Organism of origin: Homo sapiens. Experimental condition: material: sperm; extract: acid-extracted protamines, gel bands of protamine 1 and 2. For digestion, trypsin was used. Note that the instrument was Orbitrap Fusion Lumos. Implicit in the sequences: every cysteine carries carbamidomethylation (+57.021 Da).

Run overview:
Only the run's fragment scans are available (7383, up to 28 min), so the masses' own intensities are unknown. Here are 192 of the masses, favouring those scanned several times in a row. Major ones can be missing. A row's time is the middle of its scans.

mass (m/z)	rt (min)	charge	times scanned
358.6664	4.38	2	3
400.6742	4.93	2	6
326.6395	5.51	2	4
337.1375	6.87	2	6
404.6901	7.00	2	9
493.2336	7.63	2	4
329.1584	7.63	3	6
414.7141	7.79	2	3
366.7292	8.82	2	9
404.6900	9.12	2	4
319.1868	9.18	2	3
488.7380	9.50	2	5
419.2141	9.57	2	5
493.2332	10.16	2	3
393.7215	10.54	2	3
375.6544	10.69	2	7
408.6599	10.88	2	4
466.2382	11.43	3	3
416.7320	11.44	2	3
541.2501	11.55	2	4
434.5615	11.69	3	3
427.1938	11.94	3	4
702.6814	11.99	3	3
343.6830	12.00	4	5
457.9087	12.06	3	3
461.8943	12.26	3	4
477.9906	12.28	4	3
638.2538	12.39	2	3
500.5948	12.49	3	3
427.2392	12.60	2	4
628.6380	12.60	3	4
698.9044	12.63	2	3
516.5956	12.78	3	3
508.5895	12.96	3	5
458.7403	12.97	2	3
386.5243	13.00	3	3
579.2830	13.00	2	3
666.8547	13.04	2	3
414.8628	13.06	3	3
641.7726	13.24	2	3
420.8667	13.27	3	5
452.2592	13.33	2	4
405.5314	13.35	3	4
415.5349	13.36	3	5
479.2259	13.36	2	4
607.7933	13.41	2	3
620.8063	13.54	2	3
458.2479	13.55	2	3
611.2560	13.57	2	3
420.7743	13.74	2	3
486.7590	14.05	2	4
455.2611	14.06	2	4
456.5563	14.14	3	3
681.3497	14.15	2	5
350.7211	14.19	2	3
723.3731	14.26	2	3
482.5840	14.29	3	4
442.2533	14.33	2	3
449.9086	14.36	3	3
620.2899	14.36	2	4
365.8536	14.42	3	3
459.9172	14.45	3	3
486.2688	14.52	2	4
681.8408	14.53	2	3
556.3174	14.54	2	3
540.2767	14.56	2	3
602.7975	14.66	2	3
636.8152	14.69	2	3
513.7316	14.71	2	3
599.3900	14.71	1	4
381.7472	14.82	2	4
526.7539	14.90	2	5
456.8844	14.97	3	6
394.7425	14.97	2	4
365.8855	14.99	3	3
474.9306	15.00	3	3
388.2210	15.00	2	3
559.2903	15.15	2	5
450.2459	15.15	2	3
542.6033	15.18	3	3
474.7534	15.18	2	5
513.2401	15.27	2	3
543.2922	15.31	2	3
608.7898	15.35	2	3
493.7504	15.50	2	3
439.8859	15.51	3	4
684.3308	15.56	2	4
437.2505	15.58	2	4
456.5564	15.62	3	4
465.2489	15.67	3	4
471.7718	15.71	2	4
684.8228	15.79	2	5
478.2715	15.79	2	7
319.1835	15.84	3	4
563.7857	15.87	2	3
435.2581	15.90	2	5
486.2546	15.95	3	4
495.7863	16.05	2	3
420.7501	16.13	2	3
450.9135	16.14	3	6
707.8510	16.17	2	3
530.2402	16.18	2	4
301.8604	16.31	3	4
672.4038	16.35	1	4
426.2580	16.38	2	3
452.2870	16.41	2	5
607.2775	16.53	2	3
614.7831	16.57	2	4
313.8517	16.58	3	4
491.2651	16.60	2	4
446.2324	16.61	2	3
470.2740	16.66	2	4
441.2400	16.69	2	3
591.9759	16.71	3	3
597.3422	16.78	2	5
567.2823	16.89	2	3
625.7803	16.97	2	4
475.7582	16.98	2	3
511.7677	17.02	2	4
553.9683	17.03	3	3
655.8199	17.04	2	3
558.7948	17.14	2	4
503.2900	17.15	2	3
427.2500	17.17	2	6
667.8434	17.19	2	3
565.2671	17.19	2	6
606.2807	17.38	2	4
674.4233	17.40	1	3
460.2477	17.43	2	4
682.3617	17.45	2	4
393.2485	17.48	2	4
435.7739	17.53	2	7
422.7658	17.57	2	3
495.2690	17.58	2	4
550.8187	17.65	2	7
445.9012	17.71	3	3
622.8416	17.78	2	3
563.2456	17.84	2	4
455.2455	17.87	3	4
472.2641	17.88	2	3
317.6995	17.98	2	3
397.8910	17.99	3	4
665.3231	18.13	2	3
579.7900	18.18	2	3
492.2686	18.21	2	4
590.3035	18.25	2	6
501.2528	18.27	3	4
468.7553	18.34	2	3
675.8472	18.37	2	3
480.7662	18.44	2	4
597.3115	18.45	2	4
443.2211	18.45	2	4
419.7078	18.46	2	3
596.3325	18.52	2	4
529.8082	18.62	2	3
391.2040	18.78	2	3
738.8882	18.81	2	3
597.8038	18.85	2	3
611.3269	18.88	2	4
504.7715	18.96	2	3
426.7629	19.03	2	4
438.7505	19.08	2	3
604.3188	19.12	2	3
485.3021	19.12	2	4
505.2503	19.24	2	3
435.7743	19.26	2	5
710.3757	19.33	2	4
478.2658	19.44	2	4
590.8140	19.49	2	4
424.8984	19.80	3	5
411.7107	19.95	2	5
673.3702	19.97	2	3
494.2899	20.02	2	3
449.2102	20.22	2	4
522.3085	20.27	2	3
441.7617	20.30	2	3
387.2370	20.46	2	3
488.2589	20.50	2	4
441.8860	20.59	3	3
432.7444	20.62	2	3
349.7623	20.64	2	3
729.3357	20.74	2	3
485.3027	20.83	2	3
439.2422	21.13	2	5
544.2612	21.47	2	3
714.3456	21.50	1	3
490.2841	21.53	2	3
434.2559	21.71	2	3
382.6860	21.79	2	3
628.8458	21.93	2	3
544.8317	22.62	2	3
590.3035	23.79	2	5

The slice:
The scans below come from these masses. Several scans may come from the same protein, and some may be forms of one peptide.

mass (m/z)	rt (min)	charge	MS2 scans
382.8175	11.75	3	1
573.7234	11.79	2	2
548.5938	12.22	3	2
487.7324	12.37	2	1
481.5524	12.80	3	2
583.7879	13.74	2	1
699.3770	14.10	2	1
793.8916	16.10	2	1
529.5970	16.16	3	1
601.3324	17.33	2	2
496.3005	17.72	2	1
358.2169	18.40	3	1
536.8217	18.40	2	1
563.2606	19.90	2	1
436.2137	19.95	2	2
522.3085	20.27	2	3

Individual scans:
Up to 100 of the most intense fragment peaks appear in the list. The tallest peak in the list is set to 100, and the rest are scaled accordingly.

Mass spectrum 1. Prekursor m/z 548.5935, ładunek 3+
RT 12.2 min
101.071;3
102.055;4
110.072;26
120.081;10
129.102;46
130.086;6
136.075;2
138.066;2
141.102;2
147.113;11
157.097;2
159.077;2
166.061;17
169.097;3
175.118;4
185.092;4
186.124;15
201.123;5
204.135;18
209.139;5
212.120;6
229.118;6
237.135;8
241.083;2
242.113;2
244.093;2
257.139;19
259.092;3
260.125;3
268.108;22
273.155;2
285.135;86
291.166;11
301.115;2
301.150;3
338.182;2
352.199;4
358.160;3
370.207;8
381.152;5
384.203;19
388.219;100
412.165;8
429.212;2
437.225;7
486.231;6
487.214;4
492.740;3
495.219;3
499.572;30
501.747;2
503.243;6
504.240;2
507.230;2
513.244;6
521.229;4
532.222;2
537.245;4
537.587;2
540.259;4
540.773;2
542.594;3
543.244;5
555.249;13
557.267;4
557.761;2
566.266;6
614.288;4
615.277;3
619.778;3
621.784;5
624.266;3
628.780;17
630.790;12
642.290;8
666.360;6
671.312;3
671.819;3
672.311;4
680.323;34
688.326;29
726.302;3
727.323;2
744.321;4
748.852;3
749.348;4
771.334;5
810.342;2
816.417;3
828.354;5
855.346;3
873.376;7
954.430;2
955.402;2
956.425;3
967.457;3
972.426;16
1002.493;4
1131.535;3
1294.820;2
Ranking:
1) FHVEEEGKGQDPSGK: 0.99
Source protein: Phosphoglycerate kinase 2 (PGK2, P07205)
Explained peaks: 101.071 imm. Q | 102.055 imm. E | 110.072 imm. H | 120.081 imm. F | 129.102 y1-H2O | 130.086 y1-NH3 | 147.113 y1 | 157.097 internal PS-CO | 185.092 internal PS | 186.124 y2-H2O | 201.123 internal VE-CO | 204.135 y2 | 209.139 internal HV-CO | 229.118 internal VE | 237.135 internal HV | 241.083 internal EE-H2O | 242.113 internal PSG | 244.093 internal QD | 257.139 a2 | 259.092 internal EE | 273.155 y3-H2O | 285.135 b2 | 291.166 y3 | 301.115 internal GQD | 358.160 internal VEE | 370.207 y4-H2O | 384.203 b3 | 388.219 y4 | 429.212 internal KGQD | 437.225 y9++ | 492.740 y10-H2O++ | 495.219 internal HVEE | 499.572 y14+++ | 501.747 y10++ | 503.243 y5 | 513.244 b4 | 542.594 p-H2O+++ | 557.267 y11-H2O++ | 557.761 y11-NH3++ | 566.266 y11++ | 619.778 b11-H2O++ | 621.784 y12-H2O++ | 628.780 b11++ | 630.790 y12++ | 642.290 b5 | 680.323 y13++ | 688.326 y7 | 748.852 y14++ | 749.348 y14++ iso1 | 771.334 b6 | 810.342 b7-H2O | 816.417 y8 | 828.354 b7 | 1002.493 y10 | 1131.535 y11

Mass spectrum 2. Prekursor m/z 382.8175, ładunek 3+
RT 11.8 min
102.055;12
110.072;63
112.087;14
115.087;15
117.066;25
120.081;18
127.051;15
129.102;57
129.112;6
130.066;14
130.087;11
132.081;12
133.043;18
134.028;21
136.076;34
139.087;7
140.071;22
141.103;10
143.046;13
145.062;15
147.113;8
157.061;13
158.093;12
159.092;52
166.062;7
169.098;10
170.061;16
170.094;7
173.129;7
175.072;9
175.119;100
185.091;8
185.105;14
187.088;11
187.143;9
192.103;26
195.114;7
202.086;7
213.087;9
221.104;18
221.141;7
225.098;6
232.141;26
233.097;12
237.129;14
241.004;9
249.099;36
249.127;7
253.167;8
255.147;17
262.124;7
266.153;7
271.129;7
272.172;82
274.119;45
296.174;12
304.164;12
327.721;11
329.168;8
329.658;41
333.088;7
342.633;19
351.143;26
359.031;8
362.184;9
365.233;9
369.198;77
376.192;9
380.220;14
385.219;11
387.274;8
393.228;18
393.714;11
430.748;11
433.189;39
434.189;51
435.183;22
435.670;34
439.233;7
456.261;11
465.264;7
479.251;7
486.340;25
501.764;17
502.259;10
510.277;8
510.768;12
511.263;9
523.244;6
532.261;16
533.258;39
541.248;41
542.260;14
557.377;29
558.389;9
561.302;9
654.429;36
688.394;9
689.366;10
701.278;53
Ranking:
1) GSDWCGDHGR: 0.99
Source protein: Lysozyme-like protein 4 (LYZL4, Q96KX0)
Explained peaks: 110.072 imm. H | 112.087 imm. R-NH3 | 117.066 a2 | 127.051 b2-H2O | 129.112 imm. R | 133.043 imm. C(cam) | 145.062 b2 | 158.093 y1-NH3 | 159.092 imm. W | 175.119 y1 | 185.105 y3++ | 232.141 y2 | 262.124 y5-H2O++ | 271.129 y5++ | 333.088 internal CGD | 342.633 y6-NH3++ | 351.143 y6++ | 369.198 y3 | 435.183 y7-H2O++ | 435.670 y7-NH3++ | 523.244 y5-H2O | 541.248 y5 | 701.278 y6

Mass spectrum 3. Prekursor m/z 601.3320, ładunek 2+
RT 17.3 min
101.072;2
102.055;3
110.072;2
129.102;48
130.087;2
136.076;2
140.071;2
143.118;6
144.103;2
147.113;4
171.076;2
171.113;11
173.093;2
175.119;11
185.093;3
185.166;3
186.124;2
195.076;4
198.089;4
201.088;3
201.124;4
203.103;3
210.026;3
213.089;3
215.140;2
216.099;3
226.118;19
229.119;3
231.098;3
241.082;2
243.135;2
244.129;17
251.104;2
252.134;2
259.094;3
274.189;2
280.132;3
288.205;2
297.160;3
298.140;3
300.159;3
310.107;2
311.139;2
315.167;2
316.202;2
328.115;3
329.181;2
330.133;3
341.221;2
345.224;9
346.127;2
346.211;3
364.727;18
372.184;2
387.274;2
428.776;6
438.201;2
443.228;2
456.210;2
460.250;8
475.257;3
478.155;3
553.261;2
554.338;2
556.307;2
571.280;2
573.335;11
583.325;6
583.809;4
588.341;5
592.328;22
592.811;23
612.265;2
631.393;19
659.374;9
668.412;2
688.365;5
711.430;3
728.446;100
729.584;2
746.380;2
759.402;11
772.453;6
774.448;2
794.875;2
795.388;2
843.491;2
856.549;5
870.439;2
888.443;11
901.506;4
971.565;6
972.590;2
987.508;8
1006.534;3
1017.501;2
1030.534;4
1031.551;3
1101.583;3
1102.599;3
Ranking:
1) ETDKPPFVIR: 0.99
Source protein: Spermatogenesis-associated protein 6 (SPATA6, Q9NWH7)
Explained peaks: 102.055 a1 | 175.119 y1 | 203.103 a2 | 213.089 b2-H2O | 231.098 b2 | 244.129 internal DK | 288.205 y2 | 316.202 y5++ | 328.115 b3-H2O | 346.127 b3 | 364.727 y6++ | 387.274 y3 | 428.776 y7++ | 456.210 b4-H2O | 553.261 b5-H2O | 554.338 internal PPFVI | 571.280 b5 | 592.328 p-H2O++ | 592.811 p-NH3++ | 631.393 y5 | 711.430 y6-NH3 | 728.446 y6 | 856.549 y7 | 971.565 y8

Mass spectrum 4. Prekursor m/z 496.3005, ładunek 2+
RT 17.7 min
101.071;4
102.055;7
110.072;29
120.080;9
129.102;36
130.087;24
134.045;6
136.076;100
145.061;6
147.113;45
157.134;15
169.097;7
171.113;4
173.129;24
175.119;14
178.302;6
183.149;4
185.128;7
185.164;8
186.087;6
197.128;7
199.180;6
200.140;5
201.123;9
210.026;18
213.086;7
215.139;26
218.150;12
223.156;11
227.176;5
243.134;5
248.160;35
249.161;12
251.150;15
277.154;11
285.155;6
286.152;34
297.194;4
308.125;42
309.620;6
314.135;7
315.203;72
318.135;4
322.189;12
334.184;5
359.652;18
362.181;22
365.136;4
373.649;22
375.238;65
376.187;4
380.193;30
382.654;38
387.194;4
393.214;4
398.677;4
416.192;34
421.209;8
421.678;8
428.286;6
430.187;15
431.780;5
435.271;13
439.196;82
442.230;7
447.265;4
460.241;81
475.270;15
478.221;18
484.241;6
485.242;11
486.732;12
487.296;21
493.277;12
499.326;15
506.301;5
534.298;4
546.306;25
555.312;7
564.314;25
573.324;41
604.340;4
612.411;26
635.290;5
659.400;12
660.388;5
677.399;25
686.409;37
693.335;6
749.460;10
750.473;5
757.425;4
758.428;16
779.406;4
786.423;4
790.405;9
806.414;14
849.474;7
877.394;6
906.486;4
Ranking:
1) ELHLAIPAK: 0.99
Source protein: Izumo sperm-egg fusion protein 4 (IZUMO4, Q1ZYL8)
Explained peaks: 102.055 a1 | 110.072 imm. H | 129.102 y1-H2O | 130.087 y1-NH3 | 147.113 y1 | 200.140 y2-H2O | 201.123 y2-NH3 | 215.139 a2 | 218.150 y2 | 243.134 b2 | 297.194 y3-H2O | 315.203 y3 | 322.189 internal HLA | 362.181 b3-H2O | 375.238 y7++ | 380.193 b3 | 428.286 y4 | 431.780 y8++ | 435.271 internal LHLA | 475.270 b4-H2O | 487.296 p-H2O++ | 493.277 b4 | 499.326 y5 | 546.306 b5-H2O | 564.314 b5 | 612.411 y6 | 677.399 b6 | 749.460 y7

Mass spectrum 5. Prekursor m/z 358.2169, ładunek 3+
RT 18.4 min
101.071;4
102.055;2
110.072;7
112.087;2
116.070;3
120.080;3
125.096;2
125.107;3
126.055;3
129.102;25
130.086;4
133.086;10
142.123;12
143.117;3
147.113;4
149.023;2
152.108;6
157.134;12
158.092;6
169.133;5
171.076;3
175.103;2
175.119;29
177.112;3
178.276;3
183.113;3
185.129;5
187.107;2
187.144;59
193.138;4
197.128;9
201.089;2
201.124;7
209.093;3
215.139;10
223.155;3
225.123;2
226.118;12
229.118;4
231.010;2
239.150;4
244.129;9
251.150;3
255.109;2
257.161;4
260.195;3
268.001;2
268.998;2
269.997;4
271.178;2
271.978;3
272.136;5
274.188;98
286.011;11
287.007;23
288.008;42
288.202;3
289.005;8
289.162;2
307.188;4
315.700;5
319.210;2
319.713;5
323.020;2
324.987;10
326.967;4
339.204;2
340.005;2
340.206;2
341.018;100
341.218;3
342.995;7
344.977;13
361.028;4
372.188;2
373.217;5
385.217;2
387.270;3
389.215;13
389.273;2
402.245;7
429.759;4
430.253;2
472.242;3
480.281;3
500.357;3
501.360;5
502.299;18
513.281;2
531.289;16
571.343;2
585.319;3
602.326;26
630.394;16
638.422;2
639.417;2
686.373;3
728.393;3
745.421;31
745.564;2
Ranking:
1) LTLDKLDVR: 0.99
Source protein: Phosphoglycerate kinase 2 (PGK2, P07205)
Explained peaks: 112.087 imm. R-NH3 | 158.092 y1-NH3 | 175.119 y1 | 187.144 a2 | 197.128 b2-H2O | 215.139 b2 | 257.161 y2-NH3 | 274.188 y2 | 307.188 y5-NH3++ | 315.700 y5++ | 372.188 y3-NH3 | 373.217 y6++ | 389.215 y3 | 429.759 y7++ | 472.242 internal DKLD | 480.281 y8++ | 502.299 y4 | 571.343 b5 | 630.394 y5 | 728.393 y6-NH3 | 745.421 y6

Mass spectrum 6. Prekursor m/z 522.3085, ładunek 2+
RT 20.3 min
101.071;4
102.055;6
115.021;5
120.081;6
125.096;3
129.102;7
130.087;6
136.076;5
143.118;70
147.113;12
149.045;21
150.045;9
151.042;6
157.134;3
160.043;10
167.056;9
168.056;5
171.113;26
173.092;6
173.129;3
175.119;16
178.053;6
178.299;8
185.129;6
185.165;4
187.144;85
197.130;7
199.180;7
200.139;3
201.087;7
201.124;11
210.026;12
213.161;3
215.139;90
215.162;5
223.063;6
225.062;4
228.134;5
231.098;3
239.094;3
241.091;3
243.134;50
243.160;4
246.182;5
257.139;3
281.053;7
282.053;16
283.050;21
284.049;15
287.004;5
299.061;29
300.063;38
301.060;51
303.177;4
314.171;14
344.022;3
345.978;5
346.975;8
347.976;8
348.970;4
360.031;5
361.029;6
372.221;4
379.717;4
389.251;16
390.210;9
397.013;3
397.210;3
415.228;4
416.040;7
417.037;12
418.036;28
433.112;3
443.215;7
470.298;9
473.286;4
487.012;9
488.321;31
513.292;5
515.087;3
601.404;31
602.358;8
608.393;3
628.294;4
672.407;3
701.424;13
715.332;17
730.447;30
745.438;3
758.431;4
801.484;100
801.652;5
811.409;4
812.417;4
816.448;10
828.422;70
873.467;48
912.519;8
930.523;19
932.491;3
Ranking:
1) LEAEIVTLR: 0.99
Source protein: Tumor protein D55 (TPD52L3, Q96J77)
Explained peaks: 102.055 imm. E | 175.119 y1 | 215.139 a2 | 243.134 b2 | 314.171 b3 | 372.221 y3-NH3 | 389.251 y3 | 443.215 b4 | 488.321 y4 | 601.404 y5 | 730.447 y6 | 801.484 y7 | 912.519 y8-H2O | 930.523 y8
Looks chimeric with: GLGDVDQLVK (2+, m/z 522.29): 147.113 y1 | 171.113 b2 | 228.134 b3 | 246.182 y2 | 701.424 y6 | 816.448 y7 | 873.467 y8

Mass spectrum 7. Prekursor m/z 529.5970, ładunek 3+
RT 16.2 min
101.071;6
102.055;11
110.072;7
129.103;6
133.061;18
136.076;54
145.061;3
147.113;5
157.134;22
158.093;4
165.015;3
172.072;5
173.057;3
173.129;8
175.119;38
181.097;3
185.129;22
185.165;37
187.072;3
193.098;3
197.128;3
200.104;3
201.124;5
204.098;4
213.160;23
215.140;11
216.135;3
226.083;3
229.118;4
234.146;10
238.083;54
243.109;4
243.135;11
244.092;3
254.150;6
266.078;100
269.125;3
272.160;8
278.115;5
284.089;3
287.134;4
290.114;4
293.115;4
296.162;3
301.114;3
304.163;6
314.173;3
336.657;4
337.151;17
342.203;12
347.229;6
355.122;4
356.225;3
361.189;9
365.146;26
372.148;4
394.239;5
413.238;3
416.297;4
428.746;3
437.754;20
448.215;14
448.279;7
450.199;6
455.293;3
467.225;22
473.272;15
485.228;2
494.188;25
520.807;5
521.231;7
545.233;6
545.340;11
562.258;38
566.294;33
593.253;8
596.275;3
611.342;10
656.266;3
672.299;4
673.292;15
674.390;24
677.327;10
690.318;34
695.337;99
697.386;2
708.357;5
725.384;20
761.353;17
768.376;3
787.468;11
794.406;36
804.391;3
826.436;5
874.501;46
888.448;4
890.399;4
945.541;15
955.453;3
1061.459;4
Ranking:
1) VLELAGNEAQNSGER: 0.99
Source protein: Histone H2A-Bbd type 2/3 (H2AB2, P0C5Z0)
Explained peaks: 101.071 imm. Q | 102.055 imm. E | 158.093 y1-NH3 | 175.119 y1 | 181.097 y3++ | 185.165 a2 | 213.160 b2 | 243.109 internal AGN | 287.134 y2-NH3 | 296.162 internal ELA-H2O | 301.114 internal GNE | 304.163 y2 | 314.173 internal ELA | 336.657 y6-H2O++ | 337.151 y6-NH3++ | 342.203 b3 | 361.189 y3 | 448.215 y4 | 455.293 b4 | 545.233 y5-NH3 | 562.258 y5 | 672.299 y6-H2O | 673.292 y6-NH3 | 690.318 y6 | 697.386 b7 | 761.353 y7 | 826.436 b8 | 890.399 y8 | 1061.459 y10

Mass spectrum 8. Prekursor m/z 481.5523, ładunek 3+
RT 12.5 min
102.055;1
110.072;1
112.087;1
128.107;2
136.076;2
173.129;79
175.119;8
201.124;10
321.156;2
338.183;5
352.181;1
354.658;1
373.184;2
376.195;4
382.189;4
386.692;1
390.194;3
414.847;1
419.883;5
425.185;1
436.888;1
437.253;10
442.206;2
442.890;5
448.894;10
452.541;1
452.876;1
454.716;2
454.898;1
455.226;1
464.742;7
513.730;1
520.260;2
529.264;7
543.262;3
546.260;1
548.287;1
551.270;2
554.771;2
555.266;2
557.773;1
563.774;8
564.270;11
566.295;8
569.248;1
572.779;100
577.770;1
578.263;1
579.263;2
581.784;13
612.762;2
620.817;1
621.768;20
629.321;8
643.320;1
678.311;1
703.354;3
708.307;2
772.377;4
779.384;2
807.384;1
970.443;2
Ranking:
1) SLSERS(+79.97)HEVYR: 0.99
Source protein: Protamine-2 (PRM2, P04554)
Explained peaks: 102.055 imm. E | 110.072 imm. H | 112.087 imm. R-NH3 | 136.076 imm. Y | 173.129 a2 | 175.119 y1 | 201.124 b2 | 321.156 y2-NH3 | 338.183 y2 | 352.181 y5++ | 373.184 internal SER | 386.692 y6-H3PO4++ | 390.194 b7-H3PO4++ | 414.847 y9+++ | 437.253 y3 | 448.894 p-H3PO4+++ | 452.541 y10+++ | 452.876 y10+++ iso1 | 454.716 b8-H3PO4++ | 464.742 y7-H3PO4++ | 513.730 y7++ | 529.264 y8-H3PO4++ | 548.287 y4-H2O | 566.295 y4 | 569.248 y8-H2O++ | 572.779 y9-H3PO4++ | 612.762 y9-H2O++ | 621.768 y9++ | 629.321 y10-H3PO4++ | 678.311 y10++ | 703.354 y5 | 772.377 y6-H3PO4 | 779.384 b7-H3PO4

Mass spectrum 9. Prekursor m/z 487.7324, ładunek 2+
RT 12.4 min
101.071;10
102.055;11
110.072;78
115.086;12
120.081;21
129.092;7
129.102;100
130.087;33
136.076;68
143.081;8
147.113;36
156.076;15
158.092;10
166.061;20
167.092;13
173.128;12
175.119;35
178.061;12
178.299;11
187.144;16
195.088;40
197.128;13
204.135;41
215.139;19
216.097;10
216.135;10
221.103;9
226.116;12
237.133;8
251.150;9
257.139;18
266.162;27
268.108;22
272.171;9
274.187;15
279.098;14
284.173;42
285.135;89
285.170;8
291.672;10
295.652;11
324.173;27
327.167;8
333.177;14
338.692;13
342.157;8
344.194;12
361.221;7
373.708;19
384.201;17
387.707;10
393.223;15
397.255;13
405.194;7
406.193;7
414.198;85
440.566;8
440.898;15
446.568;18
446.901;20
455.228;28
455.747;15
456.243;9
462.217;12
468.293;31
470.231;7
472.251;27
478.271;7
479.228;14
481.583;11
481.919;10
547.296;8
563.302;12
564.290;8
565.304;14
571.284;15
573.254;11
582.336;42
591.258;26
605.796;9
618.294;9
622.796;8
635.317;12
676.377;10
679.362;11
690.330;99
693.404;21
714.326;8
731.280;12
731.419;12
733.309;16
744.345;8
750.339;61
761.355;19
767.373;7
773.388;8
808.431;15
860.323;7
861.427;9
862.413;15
Compared with scan 1, this peptide measures about 669.31 Da lighter. Shared peaks include that scan's b2, b3, y1 and y2. Moved by the same mass, divided by the ion's charge: scan 1's y10 to 333.177 (y3 here), y11 to 462.217 (y4 here), y14++ to 414.198 (y7++ here).
Ranking:
1) FHVEEEGK: 0.99
Source protein: Phosphoglycerate kinase 2 (PGK2, P07205) (or a close relative)
Explained peaks: 102.055 imm. E | 110.072 imm. H | 120.081 imm. F | 129.102 y1-H2O | 130.087 y1-NH3 | 147.113 y1 | 204.135 y2 | 257.139 a2 | 285.135 b2 | 333.177 y3 | 384.201 b3 | 405.194 y7-H2O++ | 414.198 y7++ | 462.217 y4 | 573.254 y5-H2O | 591.258 y5 | 690.330 y6

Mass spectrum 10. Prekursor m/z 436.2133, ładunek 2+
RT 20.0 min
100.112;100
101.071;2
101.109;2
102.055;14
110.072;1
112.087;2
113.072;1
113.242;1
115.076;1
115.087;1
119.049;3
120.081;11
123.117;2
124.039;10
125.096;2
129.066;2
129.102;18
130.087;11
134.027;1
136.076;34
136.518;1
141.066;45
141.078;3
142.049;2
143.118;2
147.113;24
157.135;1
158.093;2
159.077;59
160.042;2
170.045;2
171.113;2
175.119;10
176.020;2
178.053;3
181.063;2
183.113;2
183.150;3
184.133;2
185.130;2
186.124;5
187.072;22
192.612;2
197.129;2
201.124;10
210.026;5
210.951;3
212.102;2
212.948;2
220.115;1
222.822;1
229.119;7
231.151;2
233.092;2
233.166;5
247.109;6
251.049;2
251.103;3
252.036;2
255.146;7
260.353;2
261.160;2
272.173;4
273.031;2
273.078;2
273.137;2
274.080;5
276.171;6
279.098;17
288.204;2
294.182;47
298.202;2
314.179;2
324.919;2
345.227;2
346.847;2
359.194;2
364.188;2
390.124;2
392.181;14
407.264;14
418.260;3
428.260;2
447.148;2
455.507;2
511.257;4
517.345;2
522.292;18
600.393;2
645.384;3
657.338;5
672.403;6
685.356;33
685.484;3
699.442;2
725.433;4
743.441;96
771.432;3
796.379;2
Ranking:
1) GEYDIFK: 0.99
Source protein: Golgi-associated RAB2 interactor protein 4 (GARIN4, Q8IYT1)
Explained peaks: 101.109 imm. K | 102.055 imm. E | 120.081 imm. F | 129.102 y1-H2O | 130.087 y1-NH3 | 136.076 imm. Y | 147.113 y1 | 159.077 a2 | 187.072 b2 | 276.171 y2-H2O | 294.182 y2 | 392.181 internal YDI | 407.264 y3 | 447.148 b4-H2O | 522.292 y4 | 685.356 y5

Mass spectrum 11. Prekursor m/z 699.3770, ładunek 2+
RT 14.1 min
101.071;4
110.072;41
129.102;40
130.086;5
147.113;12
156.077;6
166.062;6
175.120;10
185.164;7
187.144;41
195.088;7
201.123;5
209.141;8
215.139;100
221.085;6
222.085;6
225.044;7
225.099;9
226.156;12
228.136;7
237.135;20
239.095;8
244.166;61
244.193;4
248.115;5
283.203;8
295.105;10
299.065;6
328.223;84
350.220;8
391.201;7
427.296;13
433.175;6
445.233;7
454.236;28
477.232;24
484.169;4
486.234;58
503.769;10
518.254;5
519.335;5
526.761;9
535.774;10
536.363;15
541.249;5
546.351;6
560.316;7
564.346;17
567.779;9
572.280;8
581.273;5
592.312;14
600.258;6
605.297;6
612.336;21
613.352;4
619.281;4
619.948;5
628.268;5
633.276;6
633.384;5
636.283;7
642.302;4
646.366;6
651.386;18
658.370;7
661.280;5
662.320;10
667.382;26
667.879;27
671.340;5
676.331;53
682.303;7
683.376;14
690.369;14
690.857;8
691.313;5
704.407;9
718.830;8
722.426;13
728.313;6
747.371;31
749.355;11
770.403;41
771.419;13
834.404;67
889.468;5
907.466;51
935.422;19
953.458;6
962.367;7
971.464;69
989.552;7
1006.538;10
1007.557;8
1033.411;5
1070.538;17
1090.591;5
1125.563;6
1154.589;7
Ranking:
1) TLLVHSAPSTM(+15.99)PK: 0.99
Source protein: Spermatogenesis-associated protein 6 (SPATA6, Q9NWH7)
Explained peaks: 110.072 imm. H | 129.102 y1-H2O | 130.086 y1-NH3 | 147.113 y1 | 187.144 a2 | 209.141 internal VH-CO | 215.139 b2 | 225.099 internal HS | 226.156 y2-H2O | 237.135 internal VH | 244.166 y2 | 328.223 b3 | 350.220 internal LVH | 391.201 y3 | 427.296 b4 | 433.175 internal PSTM(+15.99) | 454.236 y9-CH4SO++ | 477.232 y9-H2O++ | 486.234 y9++ | 503.769 y10-CH4SO++ | 526.761 y10-H2O++ | 535.774 y10++ | 560.316 y11-CH4SO++ | 564.346 b5 | 592.312 y11++ | 612.336 y6-CH4SO | 651.386 b6 | 667.382 p-CH4SO++ | 667.879 p-CH4SO++ iso1 | 676.331 y6 | 683.376 y7-CH4SO | 690.369 p-H2O++ | 690.857 p-NH3++ | 704.407 b7-H2O | 722.426 b7 | 747.371 y7 | 770.403 y8-CH4SO | 834.404 y8 | 907.466 y9-CH4SO | 953.458 y9-H2O | 971.464 y9 | 989.552 b10-H2O | 1006.538 y10-CH4SO | 1007.557 b10 | 1070.538 y10 | 1090.591 b11-CH4SO | 1154.589 b11

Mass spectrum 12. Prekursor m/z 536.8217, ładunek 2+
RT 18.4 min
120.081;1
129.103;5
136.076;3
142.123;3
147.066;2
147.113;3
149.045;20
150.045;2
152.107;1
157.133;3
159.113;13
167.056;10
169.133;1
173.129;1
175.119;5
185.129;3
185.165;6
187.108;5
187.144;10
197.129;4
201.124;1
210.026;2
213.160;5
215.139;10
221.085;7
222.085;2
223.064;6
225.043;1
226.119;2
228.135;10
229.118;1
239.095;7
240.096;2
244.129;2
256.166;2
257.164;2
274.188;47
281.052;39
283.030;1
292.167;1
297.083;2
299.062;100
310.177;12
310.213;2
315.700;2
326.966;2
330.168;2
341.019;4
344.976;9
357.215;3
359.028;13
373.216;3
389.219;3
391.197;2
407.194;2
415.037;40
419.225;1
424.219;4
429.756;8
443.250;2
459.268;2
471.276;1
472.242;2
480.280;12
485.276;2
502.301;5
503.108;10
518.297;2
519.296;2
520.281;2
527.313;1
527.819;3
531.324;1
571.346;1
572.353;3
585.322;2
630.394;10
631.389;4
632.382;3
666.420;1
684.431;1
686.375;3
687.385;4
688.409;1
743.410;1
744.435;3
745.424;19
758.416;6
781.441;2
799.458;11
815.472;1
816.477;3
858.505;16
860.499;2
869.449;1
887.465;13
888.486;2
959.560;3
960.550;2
Same neutral mass as scan 5, in a different charge state and at about the same time. The peaks in common include that scan's y3, y4, y5, y5++, y6, y6++, y7++ and y8++.
Ranking:
1) LTLDKLDVR: 0.99
Source protein: Phosphoglycerate kinase 2 (PGK2, P07205)
Explained peaks: 175.119 y1 | 187.144 a2 | 197.129 b2-H2O | 215.139 b2 | 257.164 y2-NH3 | 274.188 y2 | 310.213 b3-H2O | 315.700 y5++ | 330.168 internal TLD | 357.215 internal LDK | 373.216 y6++ | 389.219 y3 | 429.756 y7++ | 443.250 b4 | 471.276 y8-H2O++ | 472.242 internal DKLD | 480.280 y8++ | 485.276 y4-NH3 | 502.301 y4 | 527.819 p-H2O++ | 571.346 b5 | 630.394 y5 | 666.420 b6-H2O | 684.431 b6 | 745.424 y6 | 781.441 b7-H2O | 799.458 b7 | 858.505 y7 | 959.560 y8

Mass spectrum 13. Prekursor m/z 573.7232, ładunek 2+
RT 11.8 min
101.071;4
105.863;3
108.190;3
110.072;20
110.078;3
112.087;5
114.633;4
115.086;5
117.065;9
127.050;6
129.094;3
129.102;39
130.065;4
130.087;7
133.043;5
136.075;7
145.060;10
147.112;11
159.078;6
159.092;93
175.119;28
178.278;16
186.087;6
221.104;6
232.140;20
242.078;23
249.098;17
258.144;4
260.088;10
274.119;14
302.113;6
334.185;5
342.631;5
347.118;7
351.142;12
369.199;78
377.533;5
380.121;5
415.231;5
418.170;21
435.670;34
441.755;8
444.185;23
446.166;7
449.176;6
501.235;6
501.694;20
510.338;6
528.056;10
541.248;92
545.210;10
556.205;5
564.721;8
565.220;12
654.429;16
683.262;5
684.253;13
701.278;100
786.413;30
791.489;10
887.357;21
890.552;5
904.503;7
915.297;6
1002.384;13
The same neutral mass as scan 2, in a different charge state and at about the same time. Recurring here: scan 2's b2, y1, y2, y3, y5, y6 and y6++.
Ranking:
1) GSDWCGDHGR: 0.99
Source protein: Lysozyme-like protein 4 (LYZL4, Q96KX0)
Explained peaks: 110.072 imm. H | 112.087 imm. R-NH3 | 117.065 a2 | 127.050 b2-H2O | 133.043 imm. C(cam) | 145.060 b2 | 159.092 imm. W | 175.119 y1 | 232.140 y2 | 242.078 b3-H2O | 260.088 b3 | 274.119 internal DW-CO | 302.113 internal DW | 342.631 y6-NH3++ | 347.118 internal WC | 351.142 y6++ | 369.199 y3 | 418.170 a4 | 435.670 y7-NH3++ | 444.185 y7++ | 446.166 b4 | 501.694 y8++ | 541.248 y5 | 545.210 y9++ | 564.721 p-H2O++ | 683.262 y6-H2O | 684.253 y6-NH3 | 701.278 y6 | 887.357 y7 | 915.297 b8 | 1002.384 y8

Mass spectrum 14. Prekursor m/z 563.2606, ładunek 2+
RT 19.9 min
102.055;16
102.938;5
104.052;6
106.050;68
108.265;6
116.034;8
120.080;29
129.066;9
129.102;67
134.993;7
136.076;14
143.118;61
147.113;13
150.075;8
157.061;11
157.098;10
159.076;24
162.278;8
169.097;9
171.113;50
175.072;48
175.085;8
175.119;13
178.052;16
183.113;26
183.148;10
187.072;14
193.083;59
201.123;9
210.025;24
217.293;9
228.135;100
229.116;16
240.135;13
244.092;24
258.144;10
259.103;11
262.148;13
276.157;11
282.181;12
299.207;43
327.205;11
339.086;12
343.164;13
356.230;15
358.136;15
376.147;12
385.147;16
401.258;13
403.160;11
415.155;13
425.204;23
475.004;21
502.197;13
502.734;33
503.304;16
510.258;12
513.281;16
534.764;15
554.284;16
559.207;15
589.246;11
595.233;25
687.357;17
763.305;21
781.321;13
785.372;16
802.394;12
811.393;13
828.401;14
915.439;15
Ranking: no peptide assigned

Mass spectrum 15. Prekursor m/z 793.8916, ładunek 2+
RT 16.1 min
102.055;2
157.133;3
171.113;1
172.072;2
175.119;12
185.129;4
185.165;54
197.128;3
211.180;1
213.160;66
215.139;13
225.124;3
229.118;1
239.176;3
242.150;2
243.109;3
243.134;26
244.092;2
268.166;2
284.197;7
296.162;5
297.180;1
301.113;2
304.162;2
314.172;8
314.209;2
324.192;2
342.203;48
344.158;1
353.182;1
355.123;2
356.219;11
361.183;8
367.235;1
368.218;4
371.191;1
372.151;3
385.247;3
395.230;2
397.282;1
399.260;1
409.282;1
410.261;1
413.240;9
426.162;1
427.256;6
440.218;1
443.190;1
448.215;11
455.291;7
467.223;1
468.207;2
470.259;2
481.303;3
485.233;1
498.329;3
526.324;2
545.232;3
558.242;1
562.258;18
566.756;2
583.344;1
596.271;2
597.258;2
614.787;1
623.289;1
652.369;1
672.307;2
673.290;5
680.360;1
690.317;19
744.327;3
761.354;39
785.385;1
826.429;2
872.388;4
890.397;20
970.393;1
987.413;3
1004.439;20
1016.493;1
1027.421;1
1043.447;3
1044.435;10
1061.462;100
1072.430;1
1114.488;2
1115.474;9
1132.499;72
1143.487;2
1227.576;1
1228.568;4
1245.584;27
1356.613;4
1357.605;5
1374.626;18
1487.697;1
The same neutral mass as scan 7, in a different charge state and at about the same time. Shared peaks include scan 7's y2, y3, y4, y5, y6, y7, y8 and y10.
Ranking:
1) VLELAGNEAQNSGER: 0.99
Source protein: Histone H2A-Bbd type 2/3 (H2AB2, P0C5Z0)
Explained peaks: 102.055 imm. E | 157.133 internal LA-CO | 172.072 internal GN | 175.119 y1 | 185.129 internal LA | 185.165 a2 | 213.160 b2 | 215.139 internal LE-CO | 225.124 internal LE-H2O | 242.150 internal LAG | 243.109 internal QN | 243.134 internal LE | 244.092 internal NE | 296.162 internal ELA-H2O | 301.113 internal GNE | 304.162 y2 | 314.172 internal ELA | 314.209 a3 | 324.192 b3-H2O | 342.203 b3 | 344.158 y3-NH3 | 356.219 internal LEL | 361.183 y3 | 371.191 internal ELAG | 372.151 internal AGNE | 427.256 internal LELA | 443.190 internal NEAQ | 448.215 y4 | 455.291 b4 | 498.329 a5 | 526.324 b5 | 545.232 y5-NH3 | 558.242 y11-NH3++ | 562.258 y5 | 566.756 y11++ | 583.344 b6 | 614.787 y12-NH3++ | 623.289 y12++ | 672.307 y6-H2O | 673.290 y6-NH3 | 680.360 b7-NH3 | 690.317 y6 | 744.327 y7-NH3 | 761.354 y7 | 785.385 p-NH3++ | 826.429 b8 | 872.388 y8-H2O | 890.397 y8 | 987.413 y9-NH3 | 1004.439 y9 | 1043.447 y10-H2O | 1044.435 y10-NH3 | 1061.462 y10 | 1114.488 y11-H2O | 1115.474 y11-NH3 | 1132.499 y11 | 1227.576 y12-H2O | 1245.584 y12 | 1356.613 y13-H2O | 1357.605 y13-NH3 | 1374.626 y13 | 1487.697 y14

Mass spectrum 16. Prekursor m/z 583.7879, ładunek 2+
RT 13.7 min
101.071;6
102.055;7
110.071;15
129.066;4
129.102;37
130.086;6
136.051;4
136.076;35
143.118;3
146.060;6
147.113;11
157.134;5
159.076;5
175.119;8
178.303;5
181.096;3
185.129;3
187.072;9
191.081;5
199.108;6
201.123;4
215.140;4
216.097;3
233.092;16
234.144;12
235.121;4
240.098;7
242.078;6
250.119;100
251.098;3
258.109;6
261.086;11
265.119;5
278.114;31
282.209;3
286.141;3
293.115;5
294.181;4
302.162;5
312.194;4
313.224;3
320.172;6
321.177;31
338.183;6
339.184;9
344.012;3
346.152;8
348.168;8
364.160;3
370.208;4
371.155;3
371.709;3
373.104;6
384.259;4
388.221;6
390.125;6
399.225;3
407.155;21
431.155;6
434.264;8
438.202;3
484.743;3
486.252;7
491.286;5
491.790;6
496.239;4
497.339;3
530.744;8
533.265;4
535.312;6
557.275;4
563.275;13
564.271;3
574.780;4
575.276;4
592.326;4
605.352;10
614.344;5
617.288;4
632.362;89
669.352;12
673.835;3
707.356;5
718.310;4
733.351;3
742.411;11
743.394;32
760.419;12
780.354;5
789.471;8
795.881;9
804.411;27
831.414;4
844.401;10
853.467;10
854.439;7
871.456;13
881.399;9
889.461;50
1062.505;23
Ranking:
1) NYEQPTISSK: 0.99
Source protein: Spermatogenesis-associated protein 6 (SPATA6, Q9NWH7)
Explained peaks: 101.071 imm. Q | 102.055 imm. E | 129.102 y1-H2O | 130.086 y1-NH3 | 136.076 imm. Y | 147.113 y1 | 181.096 internal PT-H2O | 199.108 internal PT | 201.123 internal IS | 215.140 internal TI | 234.144 y2 | 240.098 internal EQ-H2O | 250.119 a2 | 258.109 internal EQ | 261.086 b2-NH3 | 265.119 internal YE-CO | 278.114 b2 | 293.115 internal YE | 294.181 internal PTI-H2O | 312.194 internal PTI | 321.177 y3 | 371.709 y7-H2O++ | 390.125 b3-NH3 | 399.225 internal PTIS | 407.155 b3 | 434.264 y4 | 486.252 internal PTISS | 535.312 y5 | 574.780 p-H2O++ | 575.276 p-NH3++ | 614.344 y6-H2O | 632.362 y6 | 742.411 y7-H2O | 743.394 y7-NH3 | 760.419 y7 | 871.456 y8-H2O | 889.461 y8

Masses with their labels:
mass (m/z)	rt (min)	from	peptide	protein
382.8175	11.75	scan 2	GSDWCGDHGR	LYZL4
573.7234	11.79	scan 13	GSDWCGDHGR	LYZL4
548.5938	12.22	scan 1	FHVEEEGKGQDPSGK	PGK2
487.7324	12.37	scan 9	FHVEEEGK	PGK2 (or a close relative)
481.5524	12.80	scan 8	SLSERS(+79.97)HEVYR	PRM2
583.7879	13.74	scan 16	NYEQPTISSK	SPATA6
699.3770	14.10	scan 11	TLLVHSAPSTM(+15.99)PK	SPATA6
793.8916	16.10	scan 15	VLELAGNEAQNSGER	H2AB2
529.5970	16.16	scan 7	VLELAGNEAQNSGER	H2AB2
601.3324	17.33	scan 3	ETDKPPFVIR	SPATA6
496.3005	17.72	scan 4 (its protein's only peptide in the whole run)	ELHLAIPAK	IZUMO4 (rests on one peptide)
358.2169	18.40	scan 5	LTLDKLDVR	PGK2
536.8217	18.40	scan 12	LTLDKLDVR	PGK2
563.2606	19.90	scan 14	unknown	-
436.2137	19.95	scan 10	GEYDIFK	GARIN4
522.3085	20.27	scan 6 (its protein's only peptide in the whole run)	LEAEIVTLR	TPD52L3 (rests on one peptide)

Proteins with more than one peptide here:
- Scans 1, 5, 9 and 12: 3 peptides of Phosphoglycerate kinase 2 (PGK2, P07205). These scans cover residues 7-15 and 124-138 of its 417 residues. 1 of the peptides could also come from a close relative.
- Scans 3, 11 and 16: 3 peptides of Spermatogenesis-associated protein 6 (SPATA6, Q9NWH7). These scans cover residues 205-214, 250-259 and 338-350 of its 488 residues.